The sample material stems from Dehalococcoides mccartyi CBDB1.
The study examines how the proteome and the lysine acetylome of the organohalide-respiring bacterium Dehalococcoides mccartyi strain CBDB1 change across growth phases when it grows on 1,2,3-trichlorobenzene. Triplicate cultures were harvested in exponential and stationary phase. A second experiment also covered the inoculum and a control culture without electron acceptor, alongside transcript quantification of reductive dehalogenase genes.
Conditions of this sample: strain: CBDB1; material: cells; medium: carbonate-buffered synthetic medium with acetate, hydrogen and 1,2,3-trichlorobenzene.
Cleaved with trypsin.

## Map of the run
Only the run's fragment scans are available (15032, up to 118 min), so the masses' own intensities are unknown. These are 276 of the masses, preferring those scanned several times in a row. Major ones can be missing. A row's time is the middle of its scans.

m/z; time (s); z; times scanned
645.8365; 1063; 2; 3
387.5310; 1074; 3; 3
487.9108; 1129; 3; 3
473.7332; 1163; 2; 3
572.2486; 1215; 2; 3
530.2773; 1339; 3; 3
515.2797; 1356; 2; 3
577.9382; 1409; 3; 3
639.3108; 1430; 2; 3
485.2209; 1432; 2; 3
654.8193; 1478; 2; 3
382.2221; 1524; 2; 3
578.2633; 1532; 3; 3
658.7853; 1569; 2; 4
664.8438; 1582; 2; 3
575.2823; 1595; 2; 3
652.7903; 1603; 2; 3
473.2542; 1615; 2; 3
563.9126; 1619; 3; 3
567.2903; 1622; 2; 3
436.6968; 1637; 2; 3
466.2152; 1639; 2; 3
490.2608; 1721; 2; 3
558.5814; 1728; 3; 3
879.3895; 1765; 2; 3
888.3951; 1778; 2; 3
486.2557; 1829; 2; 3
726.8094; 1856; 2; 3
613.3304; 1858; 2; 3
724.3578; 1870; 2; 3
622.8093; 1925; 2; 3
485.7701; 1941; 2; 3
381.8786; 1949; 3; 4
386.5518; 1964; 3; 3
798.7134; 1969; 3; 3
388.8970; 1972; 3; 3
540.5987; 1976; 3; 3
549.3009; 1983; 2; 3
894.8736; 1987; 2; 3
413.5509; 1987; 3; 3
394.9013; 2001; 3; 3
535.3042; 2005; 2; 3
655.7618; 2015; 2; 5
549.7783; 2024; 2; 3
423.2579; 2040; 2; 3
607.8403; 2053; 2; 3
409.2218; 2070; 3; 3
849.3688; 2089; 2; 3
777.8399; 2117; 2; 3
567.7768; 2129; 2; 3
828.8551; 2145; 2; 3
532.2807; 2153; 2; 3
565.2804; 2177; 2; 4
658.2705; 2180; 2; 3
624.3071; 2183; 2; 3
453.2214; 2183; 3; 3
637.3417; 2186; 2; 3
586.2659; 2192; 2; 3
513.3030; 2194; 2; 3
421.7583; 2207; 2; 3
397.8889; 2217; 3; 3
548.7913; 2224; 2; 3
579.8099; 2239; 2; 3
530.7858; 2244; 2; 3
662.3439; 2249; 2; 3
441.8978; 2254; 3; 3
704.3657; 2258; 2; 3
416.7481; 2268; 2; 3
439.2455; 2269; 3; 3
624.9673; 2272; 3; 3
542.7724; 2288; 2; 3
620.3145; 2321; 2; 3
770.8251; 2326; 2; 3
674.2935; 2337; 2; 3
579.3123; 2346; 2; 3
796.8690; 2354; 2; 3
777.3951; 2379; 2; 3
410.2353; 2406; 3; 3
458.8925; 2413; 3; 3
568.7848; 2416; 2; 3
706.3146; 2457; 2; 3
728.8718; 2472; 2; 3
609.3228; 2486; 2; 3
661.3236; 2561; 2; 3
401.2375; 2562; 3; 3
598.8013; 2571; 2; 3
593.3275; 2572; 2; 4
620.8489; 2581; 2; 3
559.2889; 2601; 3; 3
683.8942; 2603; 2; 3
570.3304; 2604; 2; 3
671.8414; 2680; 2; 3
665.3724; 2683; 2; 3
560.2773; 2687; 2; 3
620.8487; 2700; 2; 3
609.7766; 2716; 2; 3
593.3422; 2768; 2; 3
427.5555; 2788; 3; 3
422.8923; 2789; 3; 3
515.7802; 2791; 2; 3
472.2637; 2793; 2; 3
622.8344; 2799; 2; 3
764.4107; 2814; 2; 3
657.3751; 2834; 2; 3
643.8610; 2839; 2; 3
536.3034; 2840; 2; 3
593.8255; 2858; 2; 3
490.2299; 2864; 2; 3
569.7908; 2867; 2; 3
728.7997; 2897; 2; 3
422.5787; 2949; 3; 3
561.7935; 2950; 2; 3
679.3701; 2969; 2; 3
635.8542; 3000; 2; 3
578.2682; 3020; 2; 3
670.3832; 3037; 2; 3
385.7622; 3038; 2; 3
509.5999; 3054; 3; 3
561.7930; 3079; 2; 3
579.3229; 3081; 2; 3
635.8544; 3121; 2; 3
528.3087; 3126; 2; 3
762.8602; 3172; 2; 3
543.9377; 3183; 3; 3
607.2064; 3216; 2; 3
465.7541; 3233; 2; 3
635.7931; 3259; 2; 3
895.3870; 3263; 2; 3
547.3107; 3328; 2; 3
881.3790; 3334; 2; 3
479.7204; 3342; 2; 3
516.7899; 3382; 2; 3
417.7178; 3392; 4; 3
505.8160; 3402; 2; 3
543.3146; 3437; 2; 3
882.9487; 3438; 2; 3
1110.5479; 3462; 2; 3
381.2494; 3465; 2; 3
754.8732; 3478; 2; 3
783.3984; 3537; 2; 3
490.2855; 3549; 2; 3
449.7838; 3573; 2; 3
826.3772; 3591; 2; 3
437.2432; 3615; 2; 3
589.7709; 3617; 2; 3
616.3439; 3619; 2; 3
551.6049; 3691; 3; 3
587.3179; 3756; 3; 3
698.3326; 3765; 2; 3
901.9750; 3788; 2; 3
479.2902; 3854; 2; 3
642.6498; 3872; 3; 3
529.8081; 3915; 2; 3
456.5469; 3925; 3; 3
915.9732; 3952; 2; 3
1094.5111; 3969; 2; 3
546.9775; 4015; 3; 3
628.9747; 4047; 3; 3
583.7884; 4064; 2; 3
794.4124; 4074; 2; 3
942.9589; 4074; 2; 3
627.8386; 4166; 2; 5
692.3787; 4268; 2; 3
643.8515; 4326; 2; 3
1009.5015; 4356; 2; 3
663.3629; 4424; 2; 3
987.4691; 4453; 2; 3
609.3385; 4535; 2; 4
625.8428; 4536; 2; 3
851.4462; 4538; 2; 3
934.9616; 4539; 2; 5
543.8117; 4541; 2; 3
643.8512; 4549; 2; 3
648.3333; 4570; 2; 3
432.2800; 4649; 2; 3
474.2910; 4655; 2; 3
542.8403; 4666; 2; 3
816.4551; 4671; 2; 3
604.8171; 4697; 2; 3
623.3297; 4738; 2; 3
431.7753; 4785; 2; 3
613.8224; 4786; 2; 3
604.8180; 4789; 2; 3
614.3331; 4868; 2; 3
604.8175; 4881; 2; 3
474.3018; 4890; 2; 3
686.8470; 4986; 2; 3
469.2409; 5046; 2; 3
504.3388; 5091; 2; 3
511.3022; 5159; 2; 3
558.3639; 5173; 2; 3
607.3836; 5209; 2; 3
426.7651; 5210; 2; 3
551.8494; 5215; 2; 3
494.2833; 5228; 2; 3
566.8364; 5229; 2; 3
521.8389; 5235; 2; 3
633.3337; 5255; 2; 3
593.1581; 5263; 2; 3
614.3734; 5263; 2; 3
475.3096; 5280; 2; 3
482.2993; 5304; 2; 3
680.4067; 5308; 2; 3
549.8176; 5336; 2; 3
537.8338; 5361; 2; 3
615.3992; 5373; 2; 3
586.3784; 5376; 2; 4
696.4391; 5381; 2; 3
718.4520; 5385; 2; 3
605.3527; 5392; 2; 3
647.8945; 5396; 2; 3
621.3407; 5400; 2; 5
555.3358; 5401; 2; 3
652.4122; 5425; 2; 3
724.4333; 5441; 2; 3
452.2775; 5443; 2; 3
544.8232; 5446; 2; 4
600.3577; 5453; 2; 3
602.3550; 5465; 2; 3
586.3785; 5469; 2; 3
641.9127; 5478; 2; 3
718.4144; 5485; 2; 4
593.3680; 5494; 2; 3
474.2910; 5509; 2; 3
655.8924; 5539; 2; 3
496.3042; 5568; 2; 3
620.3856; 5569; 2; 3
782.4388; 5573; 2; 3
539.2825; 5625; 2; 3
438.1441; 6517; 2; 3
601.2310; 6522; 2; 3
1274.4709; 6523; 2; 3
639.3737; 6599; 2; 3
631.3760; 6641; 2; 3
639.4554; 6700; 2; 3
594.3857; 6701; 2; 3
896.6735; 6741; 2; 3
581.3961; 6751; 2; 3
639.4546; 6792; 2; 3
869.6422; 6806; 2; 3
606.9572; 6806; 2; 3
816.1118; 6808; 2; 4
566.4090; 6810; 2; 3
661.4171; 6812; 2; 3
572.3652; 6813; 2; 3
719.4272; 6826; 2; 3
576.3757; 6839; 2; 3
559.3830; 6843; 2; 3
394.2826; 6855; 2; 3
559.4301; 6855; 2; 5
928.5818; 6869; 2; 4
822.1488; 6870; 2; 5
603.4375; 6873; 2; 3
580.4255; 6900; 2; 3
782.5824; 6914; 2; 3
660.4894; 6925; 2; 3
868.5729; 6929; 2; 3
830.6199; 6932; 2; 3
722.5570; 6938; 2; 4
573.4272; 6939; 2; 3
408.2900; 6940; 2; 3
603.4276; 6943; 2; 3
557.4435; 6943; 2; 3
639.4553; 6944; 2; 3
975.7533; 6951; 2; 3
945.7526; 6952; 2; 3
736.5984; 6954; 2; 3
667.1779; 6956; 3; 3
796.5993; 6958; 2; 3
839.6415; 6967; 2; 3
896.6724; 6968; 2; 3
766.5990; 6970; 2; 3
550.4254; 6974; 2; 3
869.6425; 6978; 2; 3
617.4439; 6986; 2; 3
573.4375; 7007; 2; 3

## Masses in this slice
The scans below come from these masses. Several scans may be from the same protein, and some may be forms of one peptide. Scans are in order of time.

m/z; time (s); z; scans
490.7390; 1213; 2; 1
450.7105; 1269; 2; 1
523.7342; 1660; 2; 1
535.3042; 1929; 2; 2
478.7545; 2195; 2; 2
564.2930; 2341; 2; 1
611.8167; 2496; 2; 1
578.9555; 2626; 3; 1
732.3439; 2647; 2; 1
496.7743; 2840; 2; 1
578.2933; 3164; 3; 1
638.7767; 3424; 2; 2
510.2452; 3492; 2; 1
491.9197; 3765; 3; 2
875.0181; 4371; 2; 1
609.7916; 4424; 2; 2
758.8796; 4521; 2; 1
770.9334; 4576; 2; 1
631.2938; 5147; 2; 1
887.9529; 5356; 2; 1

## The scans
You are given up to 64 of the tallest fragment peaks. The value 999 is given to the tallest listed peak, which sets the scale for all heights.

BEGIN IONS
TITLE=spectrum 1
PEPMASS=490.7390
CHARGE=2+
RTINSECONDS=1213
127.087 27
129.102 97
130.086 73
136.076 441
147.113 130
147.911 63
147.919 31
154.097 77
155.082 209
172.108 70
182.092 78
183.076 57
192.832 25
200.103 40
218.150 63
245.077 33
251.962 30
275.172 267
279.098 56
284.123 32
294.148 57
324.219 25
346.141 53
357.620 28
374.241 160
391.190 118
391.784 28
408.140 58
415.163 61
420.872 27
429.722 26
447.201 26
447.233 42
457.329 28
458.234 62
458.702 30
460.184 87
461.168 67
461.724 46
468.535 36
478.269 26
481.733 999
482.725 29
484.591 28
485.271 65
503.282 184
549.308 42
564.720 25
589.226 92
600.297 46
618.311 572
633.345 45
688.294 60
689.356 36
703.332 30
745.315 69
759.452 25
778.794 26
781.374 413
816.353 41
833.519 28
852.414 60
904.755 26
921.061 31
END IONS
Best match: QAYDEVGAK - 99%
Source protein: Riboflavin biosynthesis protein RibD (ribD, A0A916NVJ8)
Fragment matches:
| m/z | ion |
|---|---|
| 147.113 | y(1) |
| 218.150 | y(2) |
| 275.172 | y(3) |
| 374.241 | y(4) |
| 503.282 | y(5) |
| 618.311 | y(6) |
| 781.374 | y(7) |
| 391.190 | y(7)^2 |
| 852.414 | y(8) |
| 200.103 | b(2) |
| 129.102 | y(1)-18 |
| 130.086 | y(1)-17 |
| 485.271 | y(5)-18 |
| 600.297 | y(6)-18 |
| 182.092 | b(2)-18 |
| 183.076 | b(2)-17 |
| 346.141 | b(3)-17 |
| 460.184 | b(4)-18 |
| 461.168 | b(4)-17 |
| 589.226 | b(5)-18 |
| 688.294 | b(6)-18 |
| 745.315 | b(7)-18 |
| 816.353 | b(8)-18 |
| 172.108 | a(2) |
| 481.733 | precursor-18^2 |
| 245.077 | DE internal |
| 279.098 | YD internal |
| 408.140 | YDE internal |
| 136.076 | imm. Y |

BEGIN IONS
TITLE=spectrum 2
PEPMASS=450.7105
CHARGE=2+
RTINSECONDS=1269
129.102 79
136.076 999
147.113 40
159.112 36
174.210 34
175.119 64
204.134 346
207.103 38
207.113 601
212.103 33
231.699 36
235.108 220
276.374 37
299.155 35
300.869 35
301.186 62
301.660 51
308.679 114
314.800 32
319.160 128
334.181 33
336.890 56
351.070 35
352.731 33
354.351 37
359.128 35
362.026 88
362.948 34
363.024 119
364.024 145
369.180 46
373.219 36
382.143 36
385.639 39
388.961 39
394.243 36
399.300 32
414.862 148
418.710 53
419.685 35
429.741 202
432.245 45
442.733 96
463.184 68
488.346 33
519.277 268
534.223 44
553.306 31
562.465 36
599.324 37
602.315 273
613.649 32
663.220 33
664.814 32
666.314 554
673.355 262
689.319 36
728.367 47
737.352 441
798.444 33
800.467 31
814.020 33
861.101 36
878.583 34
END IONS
Best match: YAM(ox)SLDGK - 99%
Source protein: Riboflavin biosynthesis protein RibD (ribD, A0A916NVJ8)
Fragment matches:
| m/z | ion |
|---|---|
| 147.113 | y(1) |
| 204.134 | y(2) |
| 319.160 | y(3) |
| 432.245 | y(4) |
| 519.277 | y(5) |
| 666.314 | y(6) |
| 737.352 | y(7) |
| 369.180 | y(7)^2 |
| 235.108 | b(2) |
| 382.143 | b(3) |
| 129.102 | y(1)-18 |
| 602.315 | y(6)-64 |
| 673.355 | y(7)-64 |
| 207.113 | a(2) |
| 418.710 | precursor-64^2 |
| 463.184 | M(ox)SLD internal |
| 136.076 | imm. Y |

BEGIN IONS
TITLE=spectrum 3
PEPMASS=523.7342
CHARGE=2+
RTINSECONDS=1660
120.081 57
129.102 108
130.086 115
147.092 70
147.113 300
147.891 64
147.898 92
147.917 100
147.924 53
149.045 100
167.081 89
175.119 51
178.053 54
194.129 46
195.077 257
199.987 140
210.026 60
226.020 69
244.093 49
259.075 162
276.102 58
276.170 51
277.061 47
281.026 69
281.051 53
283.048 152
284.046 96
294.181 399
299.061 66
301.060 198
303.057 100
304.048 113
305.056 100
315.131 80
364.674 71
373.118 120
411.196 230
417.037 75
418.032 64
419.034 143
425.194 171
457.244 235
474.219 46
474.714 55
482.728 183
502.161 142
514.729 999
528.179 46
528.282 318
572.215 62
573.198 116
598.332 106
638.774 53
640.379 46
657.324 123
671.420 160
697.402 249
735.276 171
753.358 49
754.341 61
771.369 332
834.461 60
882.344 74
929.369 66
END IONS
Best match: QM(ox)NEAYFK - 99%
Source protein: Riboflavin biosynthesis protein RibD (ribD, A0A916NVJ8)
Fragment matches:
| m/z | ion |
|---|---|
| 147.113 | y(1) |
| 294.181 | y(2) |
| 457.244 | y(3) |
| 528.282 | y(4) |
| 657.324 | y(5) |
| 771.369 | y(6) |
| 276.102 | b(2) |
| 129.102 | y(1)-18 |
| 130.086 | y(1)-17 |
| 276.170 | y(2)-18 |
| 753.358 | y(6)-18 |
| 754.341 | y(6)-17 |
| 259.075 | b(2)-17 |
| 373.118 | b(3)-17 |
| 502.161 | b(4)-17 |
| 572.215 | b(5)-18 |
| 573.198 | b(5)-17 |
| 735.276 | b(6)-18 |
| 882.344 | b(7)-18 |
| 514.729 | precursor-18^2 |
| 244.093 | NE internal |
| 315.131 | NEA internal |
| 120.081 | imm. F |

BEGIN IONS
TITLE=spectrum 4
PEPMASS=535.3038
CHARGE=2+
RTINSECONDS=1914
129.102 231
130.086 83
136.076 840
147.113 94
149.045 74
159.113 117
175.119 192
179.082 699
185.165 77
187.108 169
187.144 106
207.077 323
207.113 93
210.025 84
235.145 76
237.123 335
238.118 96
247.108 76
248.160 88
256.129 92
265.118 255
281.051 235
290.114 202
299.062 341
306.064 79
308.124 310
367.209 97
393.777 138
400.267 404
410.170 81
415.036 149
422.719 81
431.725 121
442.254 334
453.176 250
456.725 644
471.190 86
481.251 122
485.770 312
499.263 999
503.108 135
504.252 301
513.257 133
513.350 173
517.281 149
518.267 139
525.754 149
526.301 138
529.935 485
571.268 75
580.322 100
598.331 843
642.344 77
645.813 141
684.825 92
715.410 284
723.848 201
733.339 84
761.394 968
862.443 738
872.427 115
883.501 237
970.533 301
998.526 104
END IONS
Best match: unknown

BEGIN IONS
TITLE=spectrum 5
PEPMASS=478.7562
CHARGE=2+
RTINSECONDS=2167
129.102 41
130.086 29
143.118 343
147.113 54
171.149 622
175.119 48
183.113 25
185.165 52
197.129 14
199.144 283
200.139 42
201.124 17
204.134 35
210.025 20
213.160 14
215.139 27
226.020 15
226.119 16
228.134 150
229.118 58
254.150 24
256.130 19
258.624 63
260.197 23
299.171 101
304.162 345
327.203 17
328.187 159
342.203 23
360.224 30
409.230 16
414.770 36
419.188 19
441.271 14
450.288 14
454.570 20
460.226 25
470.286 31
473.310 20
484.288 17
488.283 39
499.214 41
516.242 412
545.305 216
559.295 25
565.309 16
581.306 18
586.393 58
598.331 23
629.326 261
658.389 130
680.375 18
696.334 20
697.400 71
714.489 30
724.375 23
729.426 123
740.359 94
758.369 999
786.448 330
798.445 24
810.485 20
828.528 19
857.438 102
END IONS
Best match: VVELPDER - 99%
Source protein: Riboflavin biosynthesis protein RibD (ribD, A0A916NVJ8)
Fragment matches:
| m/z | ion |
|---|---|
| 175.119 | y(1) |
| 304.162 | y(2) |
| 419.188 | y(3) |
| 516.242 | y(4) |
| 258.624 | y(4)^2 |
| 629.326 | y(5) |
| 758.369 | y(6) |
| 857.438 | y(7) |
| 199.144 | b(2) |
| 328.187 | b(3) |
| 441.271 | b(4) |
| 499.214 | y(4)-17 |
| 740.359 | y(6)-18 |
| 171.149 | a(2) |
| 201.124 | VE-28 internal |
| 229.118 | VE internal |
| 342.203 | VEL internal |

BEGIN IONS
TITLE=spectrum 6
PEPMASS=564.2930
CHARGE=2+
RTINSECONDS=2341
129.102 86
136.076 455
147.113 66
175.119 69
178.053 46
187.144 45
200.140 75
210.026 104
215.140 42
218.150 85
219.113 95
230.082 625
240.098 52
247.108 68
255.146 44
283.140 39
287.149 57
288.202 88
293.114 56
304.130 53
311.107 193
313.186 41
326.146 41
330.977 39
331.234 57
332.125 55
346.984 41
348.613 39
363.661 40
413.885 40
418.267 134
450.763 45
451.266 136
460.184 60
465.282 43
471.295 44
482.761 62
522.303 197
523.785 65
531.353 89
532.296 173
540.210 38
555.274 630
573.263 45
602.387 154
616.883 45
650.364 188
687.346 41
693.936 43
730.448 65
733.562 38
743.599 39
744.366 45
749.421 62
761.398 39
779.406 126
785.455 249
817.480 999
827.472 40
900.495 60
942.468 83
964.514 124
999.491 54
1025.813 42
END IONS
Best match: YM(ox)SQALSLAK - 99%
Source protein: Riboflavin biosynthesis protein RibD (ribD, A0A916NVJ8)
Fragment matches:
| m/z | ion |
|---|---|
| 147.113 | y(1) |
| 218.150 | y(2) |
| 331.234 | y(3) |
| 418.267 | y(4) |
| 531.353 | y(5) |
| 602.387 | y(6) |
| 730.448 | y(7) |
| 817.480 | y(8) |
| 964.514 | y(9) |
| 482.761 | y(9)^2 |
| 311.107 | b(2) |
| 129.102 | y(1)-18 |
| 200.140 | y(2)-18 |
| 450.763 | y(9)-64^2 |
| 247.108 | b(2)-64 |
| 532.296 | precursor-64^2 |
| 313.186 | QAL internal |
| 136.076 | imm. Y |

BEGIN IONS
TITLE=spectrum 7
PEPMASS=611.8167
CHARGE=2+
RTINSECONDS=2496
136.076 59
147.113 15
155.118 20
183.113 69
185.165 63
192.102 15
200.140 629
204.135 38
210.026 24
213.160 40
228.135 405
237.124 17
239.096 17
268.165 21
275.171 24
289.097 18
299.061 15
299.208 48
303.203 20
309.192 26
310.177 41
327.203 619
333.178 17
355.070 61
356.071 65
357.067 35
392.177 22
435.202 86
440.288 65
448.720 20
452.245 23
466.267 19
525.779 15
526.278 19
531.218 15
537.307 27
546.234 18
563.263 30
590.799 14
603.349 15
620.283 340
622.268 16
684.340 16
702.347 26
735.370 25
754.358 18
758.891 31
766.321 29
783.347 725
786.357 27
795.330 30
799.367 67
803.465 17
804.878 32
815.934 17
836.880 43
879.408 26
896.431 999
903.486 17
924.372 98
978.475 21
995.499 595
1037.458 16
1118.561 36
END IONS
Best match: NLVIYGQC(cam)QK - 99%
Source protein: Transcriptional regulator, Fur family (cbdbA24, A0A916KL78)
Fragment matches:
| m/z | ion |
|---|---|
| 147.113 | y(1) |
| 275.171 | y(2) |
| 435.202 | y(3) |
| 563.263 | y(4) |
| 620.283 | y(5) |
| 783.347 | y(6) |
| 392.177 | y(6)^2 |
| 896.431 | y(7) |
| 448.720 | y(7)^2 |
| 995.499 | y(8) |
| 228.135 | b(2) |
| 327.203 | b(3) |
| 440.288 | b(4) |
| 603.349 | b(5) |
| 546.234 | y(4)-17 |
| 766.321 | y(6)-17 |
| 879.408 | y(7)-17 |
| 978.475 | y(8)-17 |
| 309.192 | b(3)-18 |
| 310.177 | b(3)-17 |
| 200.140 | a(2) |
| 299.208 | a(3) |
| 185.165 | LV-28 internal |
| 213.160 | LV internal |
| 289.097 | QC(cam) internal |
| 136.076 | imm. Y |
Probably co-isolated: YTGRDSDELDM(ox)AYVGK, charge 3, m/z 612.61; its peaks: y(2) 204.135, y(3) 303.203, y(4) 466.267, y(5) 537.307, y(6) 684.340, b(7) 795.330, y(7) 799.367, b(8) 924.372, b(9) 1037.458

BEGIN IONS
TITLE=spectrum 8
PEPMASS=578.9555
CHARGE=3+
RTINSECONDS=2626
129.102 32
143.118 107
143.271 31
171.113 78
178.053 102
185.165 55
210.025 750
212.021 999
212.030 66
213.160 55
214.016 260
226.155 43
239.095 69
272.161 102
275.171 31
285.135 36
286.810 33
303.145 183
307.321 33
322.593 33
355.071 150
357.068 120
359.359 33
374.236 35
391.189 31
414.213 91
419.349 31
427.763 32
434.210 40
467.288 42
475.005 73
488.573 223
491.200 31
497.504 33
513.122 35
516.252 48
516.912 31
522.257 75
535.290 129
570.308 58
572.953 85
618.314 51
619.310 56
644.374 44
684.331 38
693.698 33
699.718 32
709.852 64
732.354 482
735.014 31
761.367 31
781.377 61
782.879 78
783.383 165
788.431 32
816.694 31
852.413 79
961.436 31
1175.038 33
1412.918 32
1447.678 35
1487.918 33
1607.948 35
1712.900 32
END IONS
Relative to scan 1, the neutral mass is about 754.38 Da heavier. Shared peaks include scan 1's y(3), y(4), y(6), y(7), y(7)^2 and y(8).
Best match: GLTPEEKQAYDEVGAK - 95%
Source protein: Riboflavin biosynthesis protein RibD (ribD, A0A916NVJ8)
Fragment matches:
| m/z | ion |
|---|---|
| 275.171 | y(3) |
| 374.236 | y(4) |
| 618.314 | y(6) |
| 781.377 | y(7) |
| 391.189 | y(7)^2 |
| 852.413 | y(8) |
| 619.310 | y(11)^2 |
| 732.354 | y(13)^2 |
| 488.573 | y(13)^3 |
| 782.879 | y(14)^2 |
| 522.257 | y(14)^3 |
| 171.113 | b(2) |
| 272.161 | b(3) |
| 129.102 | y(1)-18 |
| 143.118 | a(2) |
| 572.953 | precursor-18^3 |

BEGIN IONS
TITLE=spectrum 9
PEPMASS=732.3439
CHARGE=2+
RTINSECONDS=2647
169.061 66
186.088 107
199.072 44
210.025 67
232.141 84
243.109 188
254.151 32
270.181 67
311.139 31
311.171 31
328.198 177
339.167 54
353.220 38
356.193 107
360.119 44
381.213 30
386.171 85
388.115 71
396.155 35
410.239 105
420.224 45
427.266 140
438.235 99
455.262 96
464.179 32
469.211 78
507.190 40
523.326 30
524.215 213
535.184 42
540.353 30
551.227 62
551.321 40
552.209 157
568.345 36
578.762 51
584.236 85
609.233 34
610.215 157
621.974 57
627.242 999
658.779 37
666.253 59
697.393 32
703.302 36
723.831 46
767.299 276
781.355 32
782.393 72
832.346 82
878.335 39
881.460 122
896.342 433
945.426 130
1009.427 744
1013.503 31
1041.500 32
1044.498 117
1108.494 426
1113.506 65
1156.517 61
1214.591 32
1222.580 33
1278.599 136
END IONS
Best match: GQGLVLETDM(ox)GDGR - 99%
Source protein: Transcriptional regulator, Fur family (cbdbA24, A0A916KL78)
Fragment matches:
| m/z | ion |
|---|---|
| 232.141 | y(2) |
| 551.227 | y(5) |
| 666.253 | y(6) |
| 767.299 | y(7) |
| 896.342 | y(8) |
| 1009.427 | y(9) |
| 1108.494 | y(10) |
| 1278.599 | y(12) |
| 186.088 | b(2) |
| 243.109 | b(3) |
| 356.193 | b(4) |
| 455.262 | b(5) |
| 568.345 | b(6) |
| 697.393 | b(7) |
| 703.302 | y(7)-64 |
| 832.346 | y(8)-64 |
| 878.335 | y(8)-18 |
| 945.426 | y(9)-64 |
| 1044.498 | y(10)-64 |
| 169.061 | b(2)-17 |
| 339.167 | b(4)-17 |
| 438.235 | b(5)-17 |
| 551.321 | b(6)-17 |
| 328.198 | a(4) |
| 427.266 | a(5) |
| 540.353 | a(6) |
| 723.831 | precursor-17^2 |
| 270.181 | GLV internal |

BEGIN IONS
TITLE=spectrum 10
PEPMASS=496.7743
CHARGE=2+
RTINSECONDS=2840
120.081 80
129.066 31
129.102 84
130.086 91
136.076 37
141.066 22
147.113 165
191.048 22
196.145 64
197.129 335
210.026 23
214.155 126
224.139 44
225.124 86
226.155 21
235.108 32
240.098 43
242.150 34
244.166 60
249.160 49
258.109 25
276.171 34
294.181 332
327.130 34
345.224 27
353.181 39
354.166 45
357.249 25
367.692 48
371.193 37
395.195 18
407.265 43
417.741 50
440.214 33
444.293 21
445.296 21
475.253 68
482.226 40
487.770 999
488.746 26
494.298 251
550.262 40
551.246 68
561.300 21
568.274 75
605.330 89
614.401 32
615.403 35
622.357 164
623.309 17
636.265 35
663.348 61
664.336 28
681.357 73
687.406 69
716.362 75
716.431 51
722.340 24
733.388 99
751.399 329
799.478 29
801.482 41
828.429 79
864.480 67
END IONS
Best match: QLEQSIFK - 99%
Source protein: Transcriptional regulator, Fur family (cbdbA24, A0A916KL78)
Fragment matches:
| m/z | ion |
|---|---|
| 147.113 | y(1) |
| 294.181 | y(2) |
| 407.265 | y(3) |
| 494.298 | y(4) |
| 622.357 | y(5) |
| 751.399 | y(6) |
| 864.480 | y(7) |
| 242.150 | b(2) |
| 371.193 | b(3) |
| 129.102 | y(1)-18 |
| 130.086 | y(1)-17 |
| 276.171 | y(2)-18 |
| 605.330 | y(5)-17 |
| 733.388 | y(6)-18 |
| 367.692 | y(6)-17^2 |
| 224.139 | b(2)-18 |
| 225.124 | b(2)-17 |
| 353.181 | b(3)-18 |
| 354.166 | b(3)-17 |
| 482.226 | b(4)-17 |
| 568.274 | b(5)-18 |
| 681.357 | b(6)-18 |
| 828.429 | b(7)-18 |
| 214.155 | a(2) |
| 487.770 | precursor-18^2 |
| 240.098 | EQ-18 internal |
| 258.109 | EQ internal |
| 120.081 | imm. F |

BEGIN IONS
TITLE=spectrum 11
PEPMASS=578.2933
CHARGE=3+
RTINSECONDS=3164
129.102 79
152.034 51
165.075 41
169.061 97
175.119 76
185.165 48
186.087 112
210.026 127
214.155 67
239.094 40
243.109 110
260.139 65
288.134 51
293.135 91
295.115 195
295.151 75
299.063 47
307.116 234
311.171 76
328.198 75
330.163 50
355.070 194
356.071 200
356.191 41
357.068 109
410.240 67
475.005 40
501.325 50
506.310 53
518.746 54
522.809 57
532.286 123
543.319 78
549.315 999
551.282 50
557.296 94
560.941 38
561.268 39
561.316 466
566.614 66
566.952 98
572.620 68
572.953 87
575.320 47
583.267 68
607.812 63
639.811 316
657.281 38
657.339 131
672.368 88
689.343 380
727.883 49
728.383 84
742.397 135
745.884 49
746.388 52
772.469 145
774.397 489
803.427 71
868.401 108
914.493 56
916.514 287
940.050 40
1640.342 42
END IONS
Compared with scan 9, this peptide measures about 269.18 Da heavier. The peaks in common include scan 9's b(2), b(3) and b(4). Shifted by that mass: scan 9's y(2) to 501.325 (y(4) here).
Best match: GQGLVLETDM(ox)GDGRLR - 99%
Source protein: Transcriptional regulator, Fur family (cbdbA24, A0A916KL78)
Fragment matches:
| m/z | ion |
|---|---|
| 175.119 | y(1) |
| 501.325 | y(4) |
| 518.746 | y(9)^2 |
| 583.267 | y(10)^2 |
| 639.811 | y(11)^2 |
| 689.343 | y(12)^2 |
| 745.884 | y(13)^2 |
| 774.397 | y(14)^2 |
| 186.087 | b(2) |
| 243.109 | b(3) |
| 356.191 | b(4) |
| 607.812 | y(11)-64^2 |
| 742.397 | y(14)-64^2 |
| 169.061 | b(2)-17 |
| 328.198 | a(4) |
| 572.620 | precursor-17^3 |
| 572.953 | precursor-17^3+i |
| 746.388 | y(13)^2+i |

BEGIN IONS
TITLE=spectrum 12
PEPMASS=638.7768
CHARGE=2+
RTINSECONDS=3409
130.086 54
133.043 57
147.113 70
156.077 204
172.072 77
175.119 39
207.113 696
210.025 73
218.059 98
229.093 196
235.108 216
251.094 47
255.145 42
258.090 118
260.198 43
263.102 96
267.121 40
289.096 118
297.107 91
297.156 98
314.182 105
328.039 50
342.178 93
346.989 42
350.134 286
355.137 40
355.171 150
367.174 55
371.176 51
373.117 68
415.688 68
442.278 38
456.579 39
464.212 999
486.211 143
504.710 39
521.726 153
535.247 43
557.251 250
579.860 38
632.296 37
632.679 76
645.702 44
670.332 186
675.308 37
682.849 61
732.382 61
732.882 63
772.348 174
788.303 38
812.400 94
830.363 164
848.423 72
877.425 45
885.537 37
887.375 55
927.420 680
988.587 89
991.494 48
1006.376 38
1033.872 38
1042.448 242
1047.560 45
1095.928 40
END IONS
Best match: SFDPC(cam)LAC(cam)AVH - 99%
Source protein: Ni/Fe hydrogenase large subunit (hupL, A0A916KLL3)
Fragment matches:
| m/z | ion |
|---|---|
| 156.077 | y(1) |
| 255.145 | y(2) |
| 486.211 | y(4) |
| 557.251 | y(5) |
| 670.332 | y(6) |
| 830.363 | y(7) |
| 415.688 | y(7)^2 |
| 927.420 | y(8) |
| 464.212 | y(8)^2 |
| 1042.448 | y(9) |
| 521.726 | y(9)^2 |
| 235.108 | b(2) |
| 350.134 | b(3) |
| 207.113 | a(2) |
| 258.090 | PC(cam) internal |
| 263.102 | FD internal |
| 371.176 | PC(cam)L internal |
| 373.117 | DPC(cam) internal |
| 133.043 | imm. C(cam) |

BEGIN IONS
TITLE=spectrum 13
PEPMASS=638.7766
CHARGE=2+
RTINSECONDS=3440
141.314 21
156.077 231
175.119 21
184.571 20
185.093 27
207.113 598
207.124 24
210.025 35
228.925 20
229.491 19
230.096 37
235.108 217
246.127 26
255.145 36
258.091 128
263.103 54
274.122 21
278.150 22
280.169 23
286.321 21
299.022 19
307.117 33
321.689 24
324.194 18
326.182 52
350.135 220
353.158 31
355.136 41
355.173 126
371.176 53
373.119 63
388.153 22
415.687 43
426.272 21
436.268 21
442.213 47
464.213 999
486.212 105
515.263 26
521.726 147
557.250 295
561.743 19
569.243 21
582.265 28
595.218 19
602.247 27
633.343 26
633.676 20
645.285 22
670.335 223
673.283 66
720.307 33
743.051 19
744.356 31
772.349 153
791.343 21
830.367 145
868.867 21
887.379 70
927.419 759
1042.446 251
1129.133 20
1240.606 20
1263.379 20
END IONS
Same precursor as scan 12. Shared peaks include scan 12's y(5), y(6), y(7), y(7)^2, y(8), y(8)^2, y(9) and y(9)^2.
Best match: SFDPC(cam)LAC(cam)AVH - 99%
Source protein: Ni/Fe hydrogenase large subunit (hupL, A0A916KLL3)
Fragment matches:
| m/z | ion |
|---|---|
| 156.077 | y(1) |
| 255.145 | y(2) |
| 326.182 | y(3) |
| 486.212 | y(4) |
| 557.250 | y(5) |
| 670.335 | y(6) |
| 830.367 | y(7) |
| 415.687 | y(7)^2 |
| 927.419 | y(8) |
| 464.213 | y(8)^2 |
| 1042.446 | y(9) |
| 521.726 | y(9)^2 |
| 235.108 | b(2) |
| 350.135 | b(3) |
| 720.307 | b(6) |
| 791.343 | b(7) |
| 207.113 | a(2) |
| 230.096 | PC(cam)-28 internal |
| 246.127 | C(cam)L-28 internal |
| 258.091 | PC(cam) internal |
| 263.103 | FD internal |
| 274.122 | C(cam)L internal |
| 371.176 | PC(cam)L internal |
| 373.119 | DPC(cam) internal |
| 442.213 | PC(cam)LA internal |
| 602.247 | PC(cam)LAC(cam) internal |
| 673.283 | PC(cam)LAC(cam)A internal |

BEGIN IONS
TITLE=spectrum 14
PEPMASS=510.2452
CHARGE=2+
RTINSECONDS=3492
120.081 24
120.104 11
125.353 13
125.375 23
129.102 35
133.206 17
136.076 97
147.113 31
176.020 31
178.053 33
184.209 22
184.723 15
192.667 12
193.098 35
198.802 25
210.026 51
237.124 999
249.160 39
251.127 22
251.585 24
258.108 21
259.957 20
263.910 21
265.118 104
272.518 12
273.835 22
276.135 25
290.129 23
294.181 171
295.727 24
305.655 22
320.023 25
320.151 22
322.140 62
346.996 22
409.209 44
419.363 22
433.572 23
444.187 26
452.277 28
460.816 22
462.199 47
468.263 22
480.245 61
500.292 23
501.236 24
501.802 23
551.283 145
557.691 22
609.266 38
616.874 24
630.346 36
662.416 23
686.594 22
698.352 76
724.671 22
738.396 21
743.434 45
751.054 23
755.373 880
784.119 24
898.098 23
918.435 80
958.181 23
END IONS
Best match: TYGFAADFK - 99%
Source protein: Transcriptional regulator, Fur family (cbdbA24, A0A916KL78)
Fragment matches:
| m/z | ion |
|---|---|
| 147.113 | y(1) |
| 294.181 | y(2) |
| 409.209 | y(3) |
| 480.245 | y(4) |
| 551.283 | y(5) |
| 698.352 | y(6) |
| 755.373 | y(7) |
| 918.435 | y(8) |
| 265.118 | b(2) |
| 322.140 | b(3) |
| 129.102 | y(1)-18 |
| 237.124 | a(2) |
| 501.236 | precursor-18^2 |
| 258.108 | AAD internal |
| 276.135 | GFA internal |
| 120.081 | imm. F |
| 136.076 | imm. Y |

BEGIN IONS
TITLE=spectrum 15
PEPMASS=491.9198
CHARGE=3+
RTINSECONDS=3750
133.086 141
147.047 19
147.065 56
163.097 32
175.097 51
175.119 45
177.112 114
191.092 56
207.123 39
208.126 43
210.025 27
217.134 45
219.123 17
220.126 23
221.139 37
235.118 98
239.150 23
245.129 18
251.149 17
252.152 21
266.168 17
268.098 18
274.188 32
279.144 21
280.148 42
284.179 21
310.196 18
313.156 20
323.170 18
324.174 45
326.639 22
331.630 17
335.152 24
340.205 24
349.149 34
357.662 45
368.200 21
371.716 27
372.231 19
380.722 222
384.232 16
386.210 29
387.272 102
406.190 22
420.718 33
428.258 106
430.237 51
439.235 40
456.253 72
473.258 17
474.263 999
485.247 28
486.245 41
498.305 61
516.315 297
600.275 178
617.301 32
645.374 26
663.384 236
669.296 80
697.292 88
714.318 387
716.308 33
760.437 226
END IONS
Best match: VRDNDNPFELVR - 99%
Source protein: Ni/Fe hydrogenase large subunit (hupL, A0A916KLL3)
Fragment matches:
| m/z | ion |
|---|---|
| 175.119 | y(1) |
| 274.188 | y(2) |
| 387.272 | y(3) |
| 516.315 | y(4) |
| 663.384 | y(5) |
| 760.437 | y(6) |
| 380.722 | y(6)^2 |
| 485.247 | b(4) |
| 600.275 | b(5) |
| 714.318 | b(6) |
| 357.662 | b(6)^2 |
| 406.190 | b(7)^2 |
| 498.305 | y(4)-18 |
| 645.374 | y(5)-18 |
| 371.716 | y(6)-18^2 |
| 239.150 | b(2)-17 |
| 697.292 | b(6)-17 |
| 349.149 | b(6)-17^2 |
| 486.245 | precursor-17^3 |
| 217.134 | PF-28 internal |
| 245.129 | PF internal |

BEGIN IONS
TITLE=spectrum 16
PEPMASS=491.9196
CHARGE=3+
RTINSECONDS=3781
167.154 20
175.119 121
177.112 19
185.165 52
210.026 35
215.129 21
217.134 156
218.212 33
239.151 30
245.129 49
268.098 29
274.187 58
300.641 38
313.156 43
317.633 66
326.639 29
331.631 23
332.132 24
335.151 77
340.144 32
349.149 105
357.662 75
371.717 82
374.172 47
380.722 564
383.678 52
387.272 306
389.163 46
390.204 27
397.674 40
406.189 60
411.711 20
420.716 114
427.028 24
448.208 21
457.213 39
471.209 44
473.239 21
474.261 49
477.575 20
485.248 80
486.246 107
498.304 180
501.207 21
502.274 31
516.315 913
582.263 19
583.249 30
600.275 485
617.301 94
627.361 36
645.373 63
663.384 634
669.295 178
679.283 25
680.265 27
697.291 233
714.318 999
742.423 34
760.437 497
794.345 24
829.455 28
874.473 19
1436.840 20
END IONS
The same precursor as scan 15. Shared peaks include scan 15's b(7)^2, y(1), y(2), y(3), y(4), y(5), y(6) and y(6)^2.
Best match: VRDNDNPFELVR - 99%
Source protein: Ni/Fe hydrogenase large subunit (hupL, A0A916KLL3)
Fragment matches:
| m/z | ion |
|---|---|
| 175.119 | y(1) |
| 274.187 | y(2) |
| 387.272 | y(3) |
| 516.315 | y(4) |
| 663.384 | y(5) |
| 760.437 | y(6) |
| 380.722 | y(6)^2 |
| 874.473 | y(7) |
| 485.248 | b(4) |
| 600.275 | b(5) |
| 300.641 | b(5)^2 |
| 714.318 | b(6) |
| 357.662 | b(6)^2 |
| 406.189 | b(7)^2 |
| 498.304 | y(4)-18 |
| 645.373 | y(5)-18 |
| 742.423 | y(6)-18 |
| 371.717 | y(6)-18^2 |
| 239.151 | b(2)-17 |
| 582.263 | b(5)-18 |
| 583.249 | b(5)-17 |
| 697.291 | b(6)-17 |
| 349.149 | b(6)-17^2 |
| 794.345 | b(7)-17 |
| 397.674 | b(7)-17^2 |
| 471.209 | b(8)-17^2 |
| 486.246 | precursor-17^3 |
| 217.134 | PF-28 internal |
| 245.129 | PF internal |
| 374.172 | PFE internal |
| 390.204 | FEL internal |
| 501.207 | RDND internal |

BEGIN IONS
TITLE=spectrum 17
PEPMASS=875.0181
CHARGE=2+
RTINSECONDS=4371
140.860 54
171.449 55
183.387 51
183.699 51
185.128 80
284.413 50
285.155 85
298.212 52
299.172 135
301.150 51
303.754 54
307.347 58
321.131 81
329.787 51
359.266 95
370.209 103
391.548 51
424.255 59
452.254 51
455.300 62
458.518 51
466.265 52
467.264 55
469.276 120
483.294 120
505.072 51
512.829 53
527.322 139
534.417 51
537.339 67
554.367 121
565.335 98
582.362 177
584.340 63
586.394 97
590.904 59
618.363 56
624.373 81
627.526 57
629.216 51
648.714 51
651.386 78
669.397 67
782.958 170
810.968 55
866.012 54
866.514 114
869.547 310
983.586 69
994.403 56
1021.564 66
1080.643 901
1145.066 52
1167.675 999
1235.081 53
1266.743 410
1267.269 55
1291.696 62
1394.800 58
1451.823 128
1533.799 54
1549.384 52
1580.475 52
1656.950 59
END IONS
Best match: LAIGQVSPNPSVGAVIVK - 99%
Source protein: Riboflavin biosynthesis protein RibD (ribD, A0A916NVJ8)
Fragment matches:
| m/z | ion |
|---|---|
| 359.266 | y(3) |
| 586.394 | y(6) |
| 869.547 | y(9) |
| 983.586 | y(10) |
| 1080.643 | y(11) |
| 1167.675 | y(12) |
| 584.340 | y(12)^2 |
| 1266.743 | y(13) |
| 1394.800 | y(14) |
| 1451.823 | y(15) |
| 782.958 | y(16)^2 |
| 185.128 | b(2) |
| 298.212 | b(3) |
| 483.294 | b(5) |
| 582.362 | b(6) |
| 669.397 | b(7) |
| 1291.696 | b(14) |
| 466.265 | b(5)-17 |
| 565.335 | b(6)-17 |
| 651.386 | b(7)-18 |
| 455.300 | a(5) |
| 554.367 | a(6) |
| 866.012 | precursor-18^2 |
| 285.155 | GQV internal |
| 299.172 | IGQ internal |
| 370.209 | AIGQ internal |

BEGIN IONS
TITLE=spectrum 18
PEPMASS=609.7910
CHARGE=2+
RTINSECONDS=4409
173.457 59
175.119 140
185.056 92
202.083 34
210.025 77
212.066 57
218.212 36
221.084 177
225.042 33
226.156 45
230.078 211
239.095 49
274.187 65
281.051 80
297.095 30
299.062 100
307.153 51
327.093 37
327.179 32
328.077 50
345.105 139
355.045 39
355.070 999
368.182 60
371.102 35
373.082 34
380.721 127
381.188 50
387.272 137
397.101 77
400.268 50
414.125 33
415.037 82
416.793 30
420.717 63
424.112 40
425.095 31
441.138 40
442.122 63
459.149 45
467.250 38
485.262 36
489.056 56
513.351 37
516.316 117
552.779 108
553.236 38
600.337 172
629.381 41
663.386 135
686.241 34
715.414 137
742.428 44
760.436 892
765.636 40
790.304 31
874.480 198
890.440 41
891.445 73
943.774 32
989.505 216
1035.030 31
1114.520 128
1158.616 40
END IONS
Against scan 16, this peptide measures about 255.17 Da lighter. Shared peaks include that scan's y(1), y(2), y(3), y(4), y(5), y(6), y(6)^2 and y(7). Moved by the same mass: that scan's b(4) to 230.078 (b(2) here), b(5) to 345.105 (b(3) here), b(6) to 459.149 (b(4) here).
Best match: DNDNPFELVR - 99%
Source protein: Ni/Fe hydrogenase large subunit (hupL, A0A916KLL3)
Fragment matches:
| m/z | ion |
|---|---|
| 175.119 | y(1) |
| 274.187 | y(2) |
| 387.272 | y(3) |
| 516.316 | y(4) |
| 663.386 | y(5) |
| 760.436 | y(6) |
| 380.721 | y(6)^2 |
| 874.480 | y(7) |
| 989.505 | y(8) |
| 230.078 | b(2) |
| 345.105 | b(3) |
| 459.149 | b(4) |
| 742.428 | y(6)-18 |
| 212.066 | b(2)-18 |
| 327.093 | b(3)-18 |
| 328.077 | b(3)-17 |
| 441.138 | b(4)-18 |
| 442.122 | b(4)-17 |
| 686.241 | b(6)-17 |
| 202.083 | a(2) |

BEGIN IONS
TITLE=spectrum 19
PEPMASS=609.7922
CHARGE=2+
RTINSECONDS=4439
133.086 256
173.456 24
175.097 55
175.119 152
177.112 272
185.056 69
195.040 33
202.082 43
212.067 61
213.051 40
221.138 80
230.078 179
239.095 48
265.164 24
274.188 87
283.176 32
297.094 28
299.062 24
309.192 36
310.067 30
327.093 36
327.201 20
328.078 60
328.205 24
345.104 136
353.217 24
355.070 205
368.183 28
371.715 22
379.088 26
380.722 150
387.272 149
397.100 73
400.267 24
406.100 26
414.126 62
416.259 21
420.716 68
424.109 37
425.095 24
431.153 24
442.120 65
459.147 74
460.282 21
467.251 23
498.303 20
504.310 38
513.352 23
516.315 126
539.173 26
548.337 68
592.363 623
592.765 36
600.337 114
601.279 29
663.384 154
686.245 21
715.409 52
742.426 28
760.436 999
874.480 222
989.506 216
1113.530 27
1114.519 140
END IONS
Same precursor as scan 18. Shared peaks include that scan's y(2), y(3), y(4), y(5), y(6), y(6)^2, y(7) and y(8).
Best match: DNDNPFELVR - 99%
Source protein: Ni/Fe hydrogenase large subunit (hupL, A0A916KLL3)
Fragment matches:
| m/z | ion |
|---|---|
| 175.119 | y(1) |
| 274.188 | y(2) |
| 387.272 | y(3) |
| 516.315 | y(4) |
| 663.384 | y(5) |
| 760.436 | y(6) |
| 380.722 | y(6)^2 |
| 874.480 | y(7) |
| 989.506 | y(8) |
| 230.078 | b(2) |
| 345.104 | b(3) |
| 459.147 | b(4) |
| 498.303 | y(4)-18 |
| 742.426 | y(6)-18 |
| 371.715 | y(6)-18^2 |
| 212.067 | b(2)-18 |
| 213.051 | b(2)-17 |
| 327.093 | b(3)-18 |
| 328.078 | b(3)-17 |
| 442.120 | b(4)-17 |
| 539.173 | b(5)-17 |
| 686.245 | b(6)-17 |
| 202.082 | a(2) |
| 431.153 | a(4) |
| 601.279 | precursor-17^2 |

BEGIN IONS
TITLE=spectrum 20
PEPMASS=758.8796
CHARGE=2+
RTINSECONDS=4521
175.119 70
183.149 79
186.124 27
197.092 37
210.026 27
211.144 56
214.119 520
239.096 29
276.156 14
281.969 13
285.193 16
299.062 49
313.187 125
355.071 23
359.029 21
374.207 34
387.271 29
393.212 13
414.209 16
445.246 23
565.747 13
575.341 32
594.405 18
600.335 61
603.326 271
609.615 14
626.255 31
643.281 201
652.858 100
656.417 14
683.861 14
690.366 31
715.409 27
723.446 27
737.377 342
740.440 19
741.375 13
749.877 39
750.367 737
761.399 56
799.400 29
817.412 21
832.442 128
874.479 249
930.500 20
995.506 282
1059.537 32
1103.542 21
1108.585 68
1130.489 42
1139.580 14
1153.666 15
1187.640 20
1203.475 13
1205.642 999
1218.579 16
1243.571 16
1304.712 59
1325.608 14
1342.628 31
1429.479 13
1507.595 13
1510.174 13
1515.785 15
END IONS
Against scan 15, this peptide measures about 43.01 Da heavier. Shared peaks include that scan's y(1) and y(3). Shifted by that mass: that scan's b(5) to 643.281.
Best match: (carb)-VRDNDNPFELVR - 75%
Source protein: Ni/Fe hydrogenase large subunit (hupL, A0A916KLL3), if the peptide is right
Fragment matches:
| m/z | ion |
|---|---|
| 175.119 | y(1) |
| 387.271 | y(3) |
| 874.479 | y(7) |
| 1103.542 | y(9) |
| 1218.579 | y(10) |
| 414.209 | b(3) |
| 643.281 | b(5) |
| 1130.489 | b(9) |
| 565.747 | b(9)^2 |
| 1243.571 | b(10) |
| 1342.628 | b(11) |
| 626.255 | b(5)-17 |
| 1325.608 | b(11)-17 |
| 749.877 | precursor-18^2 |
| 750.367 | precursor-17^2 |

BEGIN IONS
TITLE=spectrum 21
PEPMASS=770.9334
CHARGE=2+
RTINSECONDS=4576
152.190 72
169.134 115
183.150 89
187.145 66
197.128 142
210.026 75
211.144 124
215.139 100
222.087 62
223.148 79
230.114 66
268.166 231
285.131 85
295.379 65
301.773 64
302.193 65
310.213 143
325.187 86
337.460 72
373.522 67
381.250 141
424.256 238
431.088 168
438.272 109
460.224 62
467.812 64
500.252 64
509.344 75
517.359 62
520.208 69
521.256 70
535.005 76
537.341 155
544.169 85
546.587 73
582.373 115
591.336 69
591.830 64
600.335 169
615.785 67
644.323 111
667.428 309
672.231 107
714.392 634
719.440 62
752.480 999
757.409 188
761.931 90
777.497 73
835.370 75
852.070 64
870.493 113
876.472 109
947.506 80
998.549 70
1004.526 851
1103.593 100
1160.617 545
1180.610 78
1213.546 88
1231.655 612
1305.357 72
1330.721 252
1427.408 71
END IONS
Best match: IPVAGVGAELITDSAK - 99%
Source protein: Riboflavin biosynthesis protein RibD (ribD, A0A916NVJ8)
Fragment matches:
| m/z | ion |
|---|---|
| 521.256 | y(5) |
| 876.472 | y(8) |
| 947.506 | y(9) |
| 1004.526 | y(10) |
| 1103.593 | y(11) |
| 1160.617 | y(12) |
| 1231.655 | y(13) |
| 1330.721 | y(14) |
| 714.392 | y(15)^2 |
| 211.144 | b(2) |
| 310.213 | b(3) |
| 381.250 | b(4) |
| 438.272 | b(5) |
| 537.341 | b(6) |
| 183.150 | a(2) |
| 509.344 | a(6) |
| 761.931 | precursor-18^2 |
| 169.134 | PV-28 internal |
| 187.145 | IT-28 internal |
| 197.128 | PV internal |
| 215.139 | IT internal |
| 268.166 | PVA internal |
| 325.187 | PVAG internal |
| 424.256 | PVAGV internal |

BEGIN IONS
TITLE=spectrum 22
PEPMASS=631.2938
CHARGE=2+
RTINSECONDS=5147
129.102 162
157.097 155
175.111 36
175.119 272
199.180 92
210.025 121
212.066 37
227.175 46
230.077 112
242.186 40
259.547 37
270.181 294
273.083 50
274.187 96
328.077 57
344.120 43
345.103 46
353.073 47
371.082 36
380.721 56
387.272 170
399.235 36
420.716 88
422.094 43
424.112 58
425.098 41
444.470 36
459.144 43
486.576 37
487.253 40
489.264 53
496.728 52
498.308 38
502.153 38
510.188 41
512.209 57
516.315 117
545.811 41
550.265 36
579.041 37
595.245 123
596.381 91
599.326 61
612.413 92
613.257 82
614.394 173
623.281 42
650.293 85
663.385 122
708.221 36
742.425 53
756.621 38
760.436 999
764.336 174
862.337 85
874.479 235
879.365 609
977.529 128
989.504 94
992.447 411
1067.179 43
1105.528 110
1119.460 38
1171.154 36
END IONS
Relative to scan 19, the neutral mass is about 43.00 Da heavier. Shared peaks include scan 19's y(2), y(3), y(4), y(5), y(6), y(6)^2, y(7) and y(8). Shifted by that mass: scan 19's b(2) to 273.083, b(4) to 502.153.
Best match: (carb)-DNDNPFELVR - 85%
Source protein: Ni/Fe hydrogenase large subunit (hupL, A0A916KLL3)
Fragment matches:
| m/z | ion |
|---|---|
| 175.119 | y(1) |
| 274.187 | y(2) |
| 387.272 | y(3) |
| 516.315 | y(4) |
| 663.385 | y(5) |
| 760.436 | y(6) |
| 380.721 | y(6)^2 |
| 874.479 | y(7) |
| 989.504 | y(8) |
| 273.083 | b(2) |
| 502.153 | b(4) |
| 498.308 | y(4)-18 |
| 742.425 | y(6)-18 |
| 371.082 | b(3)-17 |
| 344.120 | NDN internal |
| 487.253 | PFEL internal |

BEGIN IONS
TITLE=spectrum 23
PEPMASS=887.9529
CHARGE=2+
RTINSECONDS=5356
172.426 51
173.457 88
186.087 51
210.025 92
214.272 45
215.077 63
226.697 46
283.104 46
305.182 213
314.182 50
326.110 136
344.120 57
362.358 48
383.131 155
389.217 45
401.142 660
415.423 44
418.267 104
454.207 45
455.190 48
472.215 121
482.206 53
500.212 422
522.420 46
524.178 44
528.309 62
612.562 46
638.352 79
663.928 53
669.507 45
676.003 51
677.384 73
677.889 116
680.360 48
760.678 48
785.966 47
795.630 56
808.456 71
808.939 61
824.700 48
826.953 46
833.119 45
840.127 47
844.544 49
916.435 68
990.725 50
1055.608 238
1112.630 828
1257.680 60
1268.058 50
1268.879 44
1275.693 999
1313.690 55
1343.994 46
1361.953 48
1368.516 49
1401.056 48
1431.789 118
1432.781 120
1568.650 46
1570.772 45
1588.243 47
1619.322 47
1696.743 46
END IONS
Best match: (carb)-DGQGVYGPVEQALIGTK - 65%
Source protein: Ni/Fe hydrogenase large subunit (hupL, A0A916KLL3), if the peptide is right
Fragment matches:
| m/z | ion |
|---|---|
| 305.182 | y(3) |
| 418.267 | y(4) |
| 1055.608 | y(10) |
| 528.309 | y(10)^2 |
| 1112.630 | y(11) |
| 1275.693 | y(12) |
| 638.352 | y(12)^2 |
| 1431.789 | y(14) |
| 808.939 | y(16)^2 |
| 344.120 | b(3) |
| 401.142 | b(4) |
| 500.212 | b(5) |
| 1257.680 | y(12)-18 |
| 326.110 | b(3)-18 |
| 383.131 | b(4)-18 |
| 482.206 | b(5)-18 |
| 472.215 | a(5) |
| 186.087 | GQ internal |
| 1432.781 | y(14)+i |

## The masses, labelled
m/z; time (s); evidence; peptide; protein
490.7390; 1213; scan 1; QAYDEVGAK; ribD
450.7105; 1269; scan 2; YAM(ox)SLDGK; ribD
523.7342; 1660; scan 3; QM(ox)NEAYFK; ribD
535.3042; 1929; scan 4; no label; -
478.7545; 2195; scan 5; VVELPDER; ribD
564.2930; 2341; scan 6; YM(ox)SQALSLAK; ribD
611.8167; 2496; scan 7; NLVIYGQC(cam)QK; cbdbA24
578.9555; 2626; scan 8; GLTPEEKQAYDEVGAK; ribD
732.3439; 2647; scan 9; GQGLVLETDM(ox)GDGR; cbdbA24
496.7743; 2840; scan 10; QLEQSIFK; cbdbA24
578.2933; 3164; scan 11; GQGLVLETDM(ox)GDGRLR; cbdbA24
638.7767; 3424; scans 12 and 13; SFDPC(cam)LAC(cam)AVH; hupL
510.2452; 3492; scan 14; TYGFAADFK; cbdbA24
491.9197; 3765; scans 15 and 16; VRDNDNPFELVR; hupL
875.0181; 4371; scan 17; LAIGQVSPNPSVGAVIVK; ribD
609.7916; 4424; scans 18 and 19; DNDNPFELVR; hupL
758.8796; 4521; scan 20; (carb)-VRDNDNPFELVR (uncertain); hupL, if the peptide is right
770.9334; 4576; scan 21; IPVAGVGAELITDSAK; ribD
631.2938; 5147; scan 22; (carb)-DNDNPFELVR; hupL
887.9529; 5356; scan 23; (carb)-DGQGVYGPVEQALIGTK (uncertain); hupL, if the peptide is right

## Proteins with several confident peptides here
- Scans 1, 2, 3, 5, 6, 8, 17 and 21: 8 peptides of Riboflavin biosynthesis protein RibD (ribD, A0A916NVJ8). These scans cover residues 3-30, 130-137, 150-157, 248-271 and 328-343 of its 365 residues.
- Scans 7, 9, 10, 11 and 14: 5 peptides of Transcriptional regulator, Fur family (cbdbA24, A0A916KL78). These scans cover residues 66-81 and 111-137 of its 142 residues.
- Scans 12, 13, 15, 16, 18, 19 and 22: 3 peptides of Ni/Fe hydrogenase large subunit (hupL, A0A916KLL3). These scans cover residues 486-497 and 501-511 of its 526 residues. Scans 20 and 23 may belong here too.